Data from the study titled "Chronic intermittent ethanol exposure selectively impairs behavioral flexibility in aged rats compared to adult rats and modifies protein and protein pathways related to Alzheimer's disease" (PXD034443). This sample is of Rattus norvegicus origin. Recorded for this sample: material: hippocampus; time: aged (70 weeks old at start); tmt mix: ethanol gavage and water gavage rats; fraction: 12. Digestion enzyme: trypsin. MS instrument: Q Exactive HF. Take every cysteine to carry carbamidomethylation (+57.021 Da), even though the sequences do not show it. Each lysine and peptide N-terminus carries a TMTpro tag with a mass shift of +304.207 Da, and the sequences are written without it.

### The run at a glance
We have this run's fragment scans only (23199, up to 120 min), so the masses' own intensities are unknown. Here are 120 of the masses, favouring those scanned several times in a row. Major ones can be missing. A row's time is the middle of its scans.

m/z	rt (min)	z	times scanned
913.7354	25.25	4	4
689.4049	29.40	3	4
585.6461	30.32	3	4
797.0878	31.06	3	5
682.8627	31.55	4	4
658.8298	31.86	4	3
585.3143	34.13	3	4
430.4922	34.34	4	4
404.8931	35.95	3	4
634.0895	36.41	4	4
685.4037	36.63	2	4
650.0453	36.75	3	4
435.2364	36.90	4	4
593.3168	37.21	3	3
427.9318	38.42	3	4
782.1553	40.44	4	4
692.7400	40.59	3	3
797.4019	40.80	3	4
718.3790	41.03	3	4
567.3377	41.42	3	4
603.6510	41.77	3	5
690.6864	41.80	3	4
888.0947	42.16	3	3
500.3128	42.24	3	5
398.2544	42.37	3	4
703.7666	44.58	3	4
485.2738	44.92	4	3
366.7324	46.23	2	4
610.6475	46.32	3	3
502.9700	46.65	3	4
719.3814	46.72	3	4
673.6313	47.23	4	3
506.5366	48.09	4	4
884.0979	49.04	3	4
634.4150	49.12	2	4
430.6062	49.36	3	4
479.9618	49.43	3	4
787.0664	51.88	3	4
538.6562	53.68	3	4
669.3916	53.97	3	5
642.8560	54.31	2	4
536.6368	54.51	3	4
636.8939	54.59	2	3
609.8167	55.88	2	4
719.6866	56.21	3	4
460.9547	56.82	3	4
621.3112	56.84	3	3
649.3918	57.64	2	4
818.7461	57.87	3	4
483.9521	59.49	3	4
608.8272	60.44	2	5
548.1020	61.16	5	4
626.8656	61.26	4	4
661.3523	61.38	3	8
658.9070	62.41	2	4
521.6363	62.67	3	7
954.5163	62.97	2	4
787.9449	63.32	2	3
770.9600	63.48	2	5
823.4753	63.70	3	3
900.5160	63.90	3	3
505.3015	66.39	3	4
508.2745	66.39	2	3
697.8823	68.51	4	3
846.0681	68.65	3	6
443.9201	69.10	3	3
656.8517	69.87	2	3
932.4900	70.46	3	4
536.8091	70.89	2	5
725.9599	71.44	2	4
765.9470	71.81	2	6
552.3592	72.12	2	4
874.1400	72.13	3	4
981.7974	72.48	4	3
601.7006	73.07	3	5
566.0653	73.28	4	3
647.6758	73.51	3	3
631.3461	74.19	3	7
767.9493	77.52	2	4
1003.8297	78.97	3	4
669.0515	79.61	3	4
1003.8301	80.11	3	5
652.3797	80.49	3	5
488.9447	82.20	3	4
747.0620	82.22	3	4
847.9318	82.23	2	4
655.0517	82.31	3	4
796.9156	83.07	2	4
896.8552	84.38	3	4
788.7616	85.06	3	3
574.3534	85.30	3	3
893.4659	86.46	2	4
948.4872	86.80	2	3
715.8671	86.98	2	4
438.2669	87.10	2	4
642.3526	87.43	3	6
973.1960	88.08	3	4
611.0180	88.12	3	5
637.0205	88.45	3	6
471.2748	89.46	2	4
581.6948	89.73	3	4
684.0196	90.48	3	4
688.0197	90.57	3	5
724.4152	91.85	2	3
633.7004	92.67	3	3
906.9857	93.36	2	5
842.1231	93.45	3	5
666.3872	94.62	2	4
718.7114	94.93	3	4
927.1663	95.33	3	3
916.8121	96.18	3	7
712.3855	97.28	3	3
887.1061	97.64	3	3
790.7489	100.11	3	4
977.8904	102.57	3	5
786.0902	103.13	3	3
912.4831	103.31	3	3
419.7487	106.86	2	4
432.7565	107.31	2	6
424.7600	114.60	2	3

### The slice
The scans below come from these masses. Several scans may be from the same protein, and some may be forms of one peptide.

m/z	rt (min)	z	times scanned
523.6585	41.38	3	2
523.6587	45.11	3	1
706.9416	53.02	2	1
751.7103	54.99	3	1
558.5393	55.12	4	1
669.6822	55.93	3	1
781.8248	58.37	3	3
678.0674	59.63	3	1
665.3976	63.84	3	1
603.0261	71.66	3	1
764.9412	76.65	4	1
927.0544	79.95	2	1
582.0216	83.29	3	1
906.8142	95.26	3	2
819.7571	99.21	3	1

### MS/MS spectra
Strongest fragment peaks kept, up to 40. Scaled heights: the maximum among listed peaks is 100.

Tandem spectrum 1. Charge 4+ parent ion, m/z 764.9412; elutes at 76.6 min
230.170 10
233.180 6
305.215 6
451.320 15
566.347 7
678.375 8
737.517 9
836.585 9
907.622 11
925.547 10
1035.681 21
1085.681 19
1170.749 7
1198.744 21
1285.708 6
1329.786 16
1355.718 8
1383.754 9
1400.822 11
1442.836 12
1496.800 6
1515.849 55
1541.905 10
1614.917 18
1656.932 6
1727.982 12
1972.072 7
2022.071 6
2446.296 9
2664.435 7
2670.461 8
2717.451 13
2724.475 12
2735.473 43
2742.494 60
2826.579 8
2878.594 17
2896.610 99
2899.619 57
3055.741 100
Ion assignments:
  451.320 y1 +K
  566.347 y2 +D
  1085.681 y4 +SK
  1442.836 y7 +LED
  1541.905 y8 +V
  1656.932 y9 +D
  2022.071 y12 +YMA
  737.517 b1 +K
  836.585 b2 +V
  907.622 b3 +A
  1035.681 b4 +Q
  1198.744 b5 +Y
  1329.786 b6 +M
  1400.822 b7 +A
  1515.849 b8 +D
  1614.917 b9 +V
  1972.072 b12 +LED
  1170.749 a5
  305.215 tag ion
Call: KVAQYMADVLEDSKDK, very strong
Protein: V-type proton ATPase subunit C 1 (Atp6v1c1, Q5FVI6)

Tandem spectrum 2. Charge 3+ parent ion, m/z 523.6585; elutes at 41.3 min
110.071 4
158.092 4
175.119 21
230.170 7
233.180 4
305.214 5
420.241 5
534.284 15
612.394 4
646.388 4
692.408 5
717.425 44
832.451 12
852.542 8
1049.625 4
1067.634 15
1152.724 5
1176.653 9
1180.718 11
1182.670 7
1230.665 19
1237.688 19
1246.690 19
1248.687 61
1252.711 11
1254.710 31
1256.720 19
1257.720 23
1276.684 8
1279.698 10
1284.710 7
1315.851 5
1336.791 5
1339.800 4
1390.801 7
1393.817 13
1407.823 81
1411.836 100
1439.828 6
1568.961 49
Ion assignments:
  175.119 y1 +R
  646.388 y6
  717.425 y7 +A
  832.451 y8 +N(+0.98)
  852.542 b2 +KN(+0.98)
  1067.634 b5 +AGS
  1180.718 b6 +L
  158.092 y1-17
  1049.625 b5-18
  1152.724 a6
  1568.961 parent
  305.214 tag ion
Call: KN(+0.98)AGSLLTR, very strong
Protein: V-type proton ATPase subunit C 1 (Atp6v1c1, Q5FVI6)

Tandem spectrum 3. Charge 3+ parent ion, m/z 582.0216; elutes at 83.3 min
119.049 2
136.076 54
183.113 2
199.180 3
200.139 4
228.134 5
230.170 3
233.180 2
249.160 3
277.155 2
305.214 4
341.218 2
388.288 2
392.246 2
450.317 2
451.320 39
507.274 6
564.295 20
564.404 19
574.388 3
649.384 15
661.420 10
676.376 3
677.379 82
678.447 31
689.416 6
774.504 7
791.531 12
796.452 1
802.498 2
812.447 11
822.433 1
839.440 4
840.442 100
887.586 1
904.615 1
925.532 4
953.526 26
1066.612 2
Ion assignments:
  451.320 y1 +K
  564.404 y2 +L
  678.447 y3 +N
  791.531 y4 +I
  904.615 y5 +I
  392.246 b1 +S
  507.274 b2 +D
  564.295 b3 +G
  677.379 b4 +I
  840.442 b5 +Y
  953.526 b6 +I
  1066.612 b7 +I
  661.420 y3-17
  774.504 y4-17
  887.586 y5-17
  822.433 b5-18
  649.384 a4
  812.447 a5
  925.532 a6
  200.139 IN-28 internal
  228.134 IN internal
  249.160 IY-28 internal
  277.155 IY internal
  341.218 IIN internal
  136.076 Y immonium
  305.214 tag ion
Call: SDGIYIINLK, very strong
Protein: Small ribosomal subunit protein uS2 (Rpsa, P38983)

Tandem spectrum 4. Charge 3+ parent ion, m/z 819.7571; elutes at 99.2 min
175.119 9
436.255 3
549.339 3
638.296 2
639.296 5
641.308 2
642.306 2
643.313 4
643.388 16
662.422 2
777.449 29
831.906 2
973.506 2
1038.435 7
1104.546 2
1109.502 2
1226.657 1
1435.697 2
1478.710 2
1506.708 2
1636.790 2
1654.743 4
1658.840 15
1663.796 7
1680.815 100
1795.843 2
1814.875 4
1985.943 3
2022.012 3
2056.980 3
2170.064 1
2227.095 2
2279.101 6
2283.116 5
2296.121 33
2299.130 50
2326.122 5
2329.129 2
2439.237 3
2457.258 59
Ion assignments:
  175.119 y1 +R
  643.388 y6
  973.506 y9 +TND
  1104.546 y10 +M
  1658.840 y16
  1795.843 y17 +D(+21.98)
  2022.012 y19 +LL
  436.255 b1 +M
  549.339 b2 +L
  662.422 b3 +L
  1814.875 b14
  1985.943 b16 +GN
  2056.980 b17 +A
  2170.064 b18 +I
  2457.258 parent
Call: MLLDPMGGIVMTNDGNAILR plus a sodium ion in place of a proton (+21.982 Da), site not determined, strong
Protein: T-complex protein 1 subunit gamma (Cct3, Q6P502)

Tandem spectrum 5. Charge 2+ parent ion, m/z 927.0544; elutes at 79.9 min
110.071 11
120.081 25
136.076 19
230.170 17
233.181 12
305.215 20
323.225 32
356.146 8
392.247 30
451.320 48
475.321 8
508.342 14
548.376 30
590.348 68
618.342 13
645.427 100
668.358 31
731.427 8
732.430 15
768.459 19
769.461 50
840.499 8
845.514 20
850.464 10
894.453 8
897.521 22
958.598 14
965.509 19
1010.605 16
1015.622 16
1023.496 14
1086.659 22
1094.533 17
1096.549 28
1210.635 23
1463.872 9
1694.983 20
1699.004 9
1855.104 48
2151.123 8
Ion assignments:
  451.320 y1 +K
  508.342 y2 +G
  768.459 y4 +PY
  392.247 b1 +S
  618.342 b3 +PE
  731.427 b4 +L
  590.348 a3
  136.076 Y immonium
  305.215 tag ion
Call: SPELLLGAPYGK, very strong
Protein: Cyclin-dependent kinase-like 5 (Cdkl5, A0ABK0LP10)

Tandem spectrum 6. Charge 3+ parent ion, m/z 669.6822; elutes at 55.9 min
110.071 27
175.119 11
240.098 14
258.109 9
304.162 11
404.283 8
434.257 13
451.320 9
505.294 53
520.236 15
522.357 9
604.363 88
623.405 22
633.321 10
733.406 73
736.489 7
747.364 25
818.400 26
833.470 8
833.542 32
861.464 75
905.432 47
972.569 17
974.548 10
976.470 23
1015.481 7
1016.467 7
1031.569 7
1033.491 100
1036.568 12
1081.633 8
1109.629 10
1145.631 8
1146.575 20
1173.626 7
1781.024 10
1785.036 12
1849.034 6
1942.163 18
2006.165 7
Ion assignments:
  175.119 y1 +R
  304.162 y2 +E
  520.236 y4 +SE
  633.321 y5 +L
  747.364 y6 +N
  818.400 y7 +A
  905.432 y8 +S
  976.470 y9 +A
  1033.491 y10 +G
  1146.575 y11 +L
  434.257 b1 +E
  505.294 b2 +A
  604.363 b3 +V
  733.406 b4 +E
  861.464 b5 +Q
  974.548 b6 +L
  1031.569 b7 +G
  1015.481 y10-18
  1016.467 y10-17
  833.470 a5
  240.098 EQ-18 internal
  258.109 EQ internal
Call: EAVEQLGASANLSEER, very strong
Protein: COMM domain-containing protein 5 (Commd5, Q9ERR2)
Further peaks fit a co-eluting peptide: VIM(+15.99)VTGDHPITAK [z=3] - y1 451.320, y2 522.357, y3 623.405, y4 736.489, y5 833.542, b7 1036.568, b8 1173.626

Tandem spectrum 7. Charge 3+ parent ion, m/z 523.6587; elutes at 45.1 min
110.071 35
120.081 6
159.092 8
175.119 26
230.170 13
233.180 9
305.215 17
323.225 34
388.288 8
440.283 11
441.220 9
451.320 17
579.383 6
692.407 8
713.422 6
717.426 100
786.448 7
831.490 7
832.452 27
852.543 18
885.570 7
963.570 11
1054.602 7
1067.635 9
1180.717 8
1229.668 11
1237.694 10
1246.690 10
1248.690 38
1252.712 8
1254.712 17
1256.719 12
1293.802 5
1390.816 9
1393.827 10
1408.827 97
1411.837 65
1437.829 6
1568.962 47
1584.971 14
Same precursor as scan 2, but 4 min later. Recurring here: that scan's b2, b5, b6, y1, y7 and y8.
Ion assignments:
  175.119 y1 +R
  717.426 y7
  832.452 y8 +N(+0.98)
  852.543 b2 +KN(+0.98)
  1067.635 b5 +AGS
  1180.717 b6 +L
  1293.802 b7 +L
  963.570 b4-17
  1568.962 parent
  305.215 tag ion
Call: KN(+0.98)AGSLLTR, very strong
Protein: V-type proton ATPase subunit C 1 (Atp6v1c1, Q5FVI6)

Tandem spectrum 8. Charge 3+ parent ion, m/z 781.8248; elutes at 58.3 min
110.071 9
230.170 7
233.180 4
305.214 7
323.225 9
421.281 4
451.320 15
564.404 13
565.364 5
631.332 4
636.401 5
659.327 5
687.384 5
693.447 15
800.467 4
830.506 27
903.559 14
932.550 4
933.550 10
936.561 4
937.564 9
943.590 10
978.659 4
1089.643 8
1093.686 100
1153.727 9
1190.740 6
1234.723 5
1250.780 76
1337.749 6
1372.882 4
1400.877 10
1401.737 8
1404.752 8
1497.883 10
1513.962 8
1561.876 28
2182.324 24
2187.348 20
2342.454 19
Ion assignments:
  451.320 y1 +K
  564.404 y2 +L
  693.447 y3 +E
  830.506 y4 +H
  943.590 y5 +I
  1153.727 y7 +PI
  1250.780 y8 +P
  978.659 b3 +LKQ
  1093.686 b4 +D
  1190.740 b5 +P
  1400.877 b7 +PI
  1513.962 b8 +I
  1372.882 a7
  421.281 PPII internal
  687.384 PPIIHE internal
  110.071 H immonium
  305.214 tag ion
Call: LKQDPPIIHELK, very strong
Protein: DnaJ (Hsp40) homolog, subfamily B, member 4 (Dnajb4, A0A9K3Y755)

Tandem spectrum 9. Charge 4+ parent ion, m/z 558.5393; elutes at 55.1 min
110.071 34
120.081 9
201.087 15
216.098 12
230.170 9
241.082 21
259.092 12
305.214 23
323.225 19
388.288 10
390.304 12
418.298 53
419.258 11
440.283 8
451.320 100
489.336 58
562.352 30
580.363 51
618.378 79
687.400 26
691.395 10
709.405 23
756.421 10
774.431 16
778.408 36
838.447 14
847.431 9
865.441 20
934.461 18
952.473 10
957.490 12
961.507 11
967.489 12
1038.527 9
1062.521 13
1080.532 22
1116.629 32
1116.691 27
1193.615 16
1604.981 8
Ion assignments:
  451.320 y1 +K
  580.363 y2 +E
  709.405 y3 +E
  838.447 y4 +E
  967.489 y5 +E
  1038.527 y6 +A
  418.298 b1 +I
  489.336 b2 +A
  618.378 b3 +E
  778.408 b4 +C
  865.441 b5 +S
  952.473 b6 +S
  1080.532 b7 +Q
  1193.615 b8 +L
  562.352 y2-18
  691.395 y3-18
  847.431 b5-18
  934.461 b6-18
  1062.521 b7-18
  390.304 a1
  201.087 AE internal
  216.098 SQ internal
  241.082 EE-18 internal
  259.092 EE internal
  305.214 tag ion
Call: IAECSSQLAEEEEK, very strong
Protein: Myosin-10 (Myh10, Q9JLT0)

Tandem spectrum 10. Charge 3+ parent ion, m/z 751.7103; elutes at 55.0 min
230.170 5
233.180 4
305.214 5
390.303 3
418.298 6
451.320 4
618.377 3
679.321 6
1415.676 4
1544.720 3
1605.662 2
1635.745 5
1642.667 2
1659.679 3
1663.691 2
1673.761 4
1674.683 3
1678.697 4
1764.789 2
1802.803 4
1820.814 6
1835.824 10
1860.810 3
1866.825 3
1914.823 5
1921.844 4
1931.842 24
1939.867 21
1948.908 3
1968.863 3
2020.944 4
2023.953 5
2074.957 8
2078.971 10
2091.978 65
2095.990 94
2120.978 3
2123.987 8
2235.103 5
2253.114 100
Ion assignments:
  451.320 y1 +K
  1635.745 y11
  1764.789 y12 +E
  1835.824 y13 +A
  418.298 b1 +I
  618.377 b3 +AE
  1415.676 b10
  1544.720 b11 +E
  1673.761 b12 +E
  1802.803 b13 +E
  390.303 a1
  2253.114 parent
  305.214 tag ion
Call: IAECSSQLAEEEEK with a sodium ion in place of a proton (+21.982 Da) (unlocalised), weak
Protein: Myosin-10 (Myh10, Q9JLT0), if the peptide is right

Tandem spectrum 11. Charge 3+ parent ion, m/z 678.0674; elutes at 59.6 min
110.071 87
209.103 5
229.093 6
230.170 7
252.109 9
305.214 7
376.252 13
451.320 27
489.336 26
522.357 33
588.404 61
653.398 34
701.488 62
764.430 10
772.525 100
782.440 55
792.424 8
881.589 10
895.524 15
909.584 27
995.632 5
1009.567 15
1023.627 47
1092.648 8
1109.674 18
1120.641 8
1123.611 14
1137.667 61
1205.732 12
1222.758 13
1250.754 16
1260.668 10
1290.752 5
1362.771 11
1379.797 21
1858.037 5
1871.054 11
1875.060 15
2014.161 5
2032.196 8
Ion assignments:
  451.320 y1 +K
  522.357 y2 +A
  653.398 y3 +M
  782.440 y4 +E
  895.524 y5 +I
  1009.567 y6 +N
  1123.611 y7 +N
  1260.668 y8 +H
  376.252 b1 +A
  489.336 b2 +L
  588.404 b3 +V
  701.488 b4 +I
  772.525 b5 +A
  909.584 b6 +H
  1023.627 b7 +N
  1137.667 b8 +N
  1250.754 b9 +I
  1379.797 b10 +E
  764.430 y4-18
  1120.641 b8-17
  1362.771 b10-17
  881.589 a6
  995.632 a7
  1109.674 a8
  1222.758 a9
  2032.196 parent
  209.103 AH internal
  229.093 NN internal
  252.109 HN internal
  110.071 H immonium
  305.214 tag ion
Call: ALVIAHNNIEMAK, very strong
Protein: E3 ubiquitin-protein ligase CBL (Cbl, A0A8I6G3R2)

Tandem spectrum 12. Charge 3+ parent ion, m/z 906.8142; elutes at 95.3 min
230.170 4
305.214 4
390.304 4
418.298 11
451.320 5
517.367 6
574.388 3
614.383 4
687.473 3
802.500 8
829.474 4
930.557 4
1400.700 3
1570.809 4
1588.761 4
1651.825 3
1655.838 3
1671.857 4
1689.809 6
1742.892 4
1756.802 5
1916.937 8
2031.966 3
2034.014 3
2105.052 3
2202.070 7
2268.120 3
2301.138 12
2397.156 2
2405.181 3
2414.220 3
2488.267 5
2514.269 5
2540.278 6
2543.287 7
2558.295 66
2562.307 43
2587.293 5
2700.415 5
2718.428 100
Ion assignments:
  451.320 y1 +K
  614.383 y2 +Y
  829.474 y5 +GSA
  1400.700 y10
  1588.761 y12 +GM
  1689.809 y13 +T
  1916.937 y15 +QV
  2031.966 y16 +D
  2202.070 y18 +GL
  2301.138 y19 +V
  418.298 b1 +I
  517.367 b2 +V
  574.388 b3 +G
  687.473 b4 +L
  802.500 b5 +D
  930.557 b6 +Q
  1570.809 b12
  1671.857 b13 +T
  1742.892 b14 +A
  2034.014 b17 +FGS
  2105.052 b18 +A
  2268.120 b19 +Y
  390.304 a1
  2718.428 parent
  305.214 tag ion
Call: IVGLDQVTGMTETAFGSAYK and a sodium ion in place of a proton (+21.982 Da), position not fixed by the fragments, strong
Protein: Myosin-10 (Myh10, Q9JLT0)

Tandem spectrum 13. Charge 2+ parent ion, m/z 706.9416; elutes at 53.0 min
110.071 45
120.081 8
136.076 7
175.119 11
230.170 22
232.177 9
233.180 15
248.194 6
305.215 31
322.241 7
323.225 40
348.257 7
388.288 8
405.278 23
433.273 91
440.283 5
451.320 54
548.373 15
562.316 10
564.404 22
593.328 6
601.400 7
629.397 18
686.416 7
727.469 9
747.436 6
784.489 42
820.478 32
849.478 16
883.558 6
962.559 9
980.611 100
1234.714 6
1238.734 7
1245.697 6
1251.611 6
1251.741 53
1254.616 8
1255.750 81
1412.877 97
Ion assignments:
  451.320 y1 +K
  564.404 y2 +L
  727.469 y3 +Y
  784.489 y4 +G
  883.558 y5 +V
  980.611 y6 +P
  433.273 b1 +Q
  629.397 b3 +PV
  686.416 b4 +G
  849.478 b5 +Y
  962.559 b6 +L
  405.278 a1
  601.400 a3
  1412.877 parent
  136.076 Y immonium
  305.215 tag ion
Call: QPVGYLK, very strong
Protein: General transcription factor IIF subunit 2 (Gtf2f2, Q01750)

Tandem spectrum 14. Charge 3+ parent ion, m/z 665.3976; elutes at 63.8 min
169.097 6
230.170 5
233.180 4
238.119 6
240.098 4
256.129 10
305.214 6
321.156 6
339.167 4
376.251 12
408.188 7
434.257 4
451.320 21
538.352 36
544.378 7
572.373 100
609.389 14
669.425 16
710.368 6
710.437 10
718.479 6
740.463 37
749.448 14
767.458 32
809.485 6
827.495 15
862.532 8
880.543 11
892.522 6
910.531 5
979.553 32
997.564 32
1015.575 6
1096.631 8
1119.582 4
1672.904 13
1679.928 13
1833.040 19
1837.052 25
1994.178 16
Ion assignments:
  451.320 y1 +K
  538.352 y2 +S
  609.389 y3 +A
  710.437 y4 +T
  767.458 y5 +G
  880.543 y6 +L
  376.251 b1 +A
  572.373 b3 +PV
  669.425 b4 +P
  740.463 b5 +A
  827.495 b6 +S
  1015.575 b8 +TS
  749.448 y5-18
  862.532 y6-18
  809.485 b6-18
  910.531 b7-18
  997.564 b8-18
  1096.631 b9-18
  544.378 a3
  1994.178 parent
  169.097 PA internal
  238.119 PAS-18 internal
  256.129 PAS internal
  305.214 tag ion
Call: APVPASTSVLGTASK, very strong
Protein: E3 ubiquitin-protein ligase CBL (Cbl, A0A8I6G3R2)

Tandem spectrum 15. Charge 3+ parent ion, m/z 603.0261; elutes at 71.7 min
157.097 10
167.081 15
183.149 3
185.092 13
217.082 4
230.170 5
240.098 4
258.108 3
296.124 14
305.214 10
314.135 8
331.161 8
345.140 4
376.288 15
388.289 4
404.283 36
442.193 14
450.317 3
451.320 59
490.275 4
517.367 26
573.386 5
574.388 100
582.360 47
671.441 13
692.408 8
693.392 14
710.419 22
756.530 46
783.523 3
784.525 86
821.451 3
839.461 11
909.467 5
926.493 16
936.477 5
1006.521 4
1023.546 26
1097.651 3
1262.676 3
Ion assignments:
  451.320 y1 +K
  582.360 y2 +M
  710.419 y3 +Q
  839.461 y4 +E
  926.493 y5 +S
  1023.546 y6 +P
  404.283 b1 +V
  517.367 b2 +L
  574.388 b3 +G
  671.441 b4 +P
  784.525 b5 +L
  1097.651 b8 +PSE
  692.408 y3-18
  693.392 y3-17
  821.451 y4-18
  909.467 y5-17
  1006.521 y6-17
  376.288 a1
  756.530 a5
  157.097 PS-28 internal
  167.081 PS-18 internal
  185.092 PS internal
  217.082 SE internal
  240.098 EQ-18 internal
  258.108 EQ internal
  296.124 PSE-18 internal
  314.135 PSE internal
  345.140 SEQ internal
  442.193 PSEQ internal
  305.214 tag ion
Call: VLGPLPSEQMK, very strong
Protein: Cyclin-dependent kinase-like 5 (Cdkl5, A0ABK0LP10)

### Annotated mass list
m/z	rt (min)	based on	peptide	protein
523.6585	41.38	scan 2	KN(+0.98)AGSLLTR	Atp6v1c1
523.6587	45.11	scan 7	KN(+0.98)AGSLLTR	Atp6v1c1
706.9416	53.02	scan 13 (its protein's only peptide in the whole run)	QPVGYLK	Gtf2f2 (rests on one peptide)
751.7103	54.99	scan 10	IAECSSQLAEEEEK with a sodium ion in place of a proton (+21.982 Da); the site is not settled (only a guess)	Myh10, if the peptide is right
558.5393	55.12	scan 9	IAECSSQLAEEEEK	Myh10
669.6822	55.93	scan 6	EAVEQLGASANLSEER	Commd5
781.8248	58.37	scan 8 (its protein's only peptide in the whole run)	LKQDPPIIHELK	Dnajb4 (rests on one peptide)
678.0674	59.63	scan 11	ALVIAHNNIEMAK	Cbl
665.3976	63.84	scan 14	APVPASTSVLGTASK	Cbl
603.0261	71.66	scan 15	VLGPLPSEQMK	Cdkl5
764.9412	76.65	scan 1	KVAQYMADVLEDSKDK	Atp6v1c1
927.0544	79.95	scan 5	SPELLLGAPYGK	Cdkl5
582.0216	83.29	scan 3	SDGIYIINLK	Rpsa
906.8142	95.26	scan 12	IVGLDQVTGMTETAFGSAYK + a sodium ion in place of a proton (+21.982 Da) (site open)	Myh10
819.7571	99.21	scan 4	MLLDPMGGIVMTNDGNAILR plus a sodium ion in place of a proton (+21.982 Da), site not determined	Cct3

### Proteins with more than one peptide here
- Scans 1, 2 and 7: 2 peptides of V-type proton ATPase subunit C 1 (Atp6v1c1, Q5FVI6). These scans cover residues 71-86 and 156-164 of its 382 residues.
- Scans 5 and 15: 2 peptides of Cyclin-dependent kinase-like 5 (Cdkl5, A0ABK0LP10). These scans cover residues 179-190 and 226-236 of its 1001 residues.
- Scans 9 and 12: 2 peptides of Myosin-10 (Myh10, Q9JLT0). These scans cover residues 625-644 and 1008-1021 of its 1976 residues. Scan 10 may belong here too.
- Scans 11 and 14: 2 peptides of E3 ubiquitin-protein ligase CBL (Cbl, A0A8I6G3R2). These scans cover residues 506-520 and 885-897 of its 914 residues.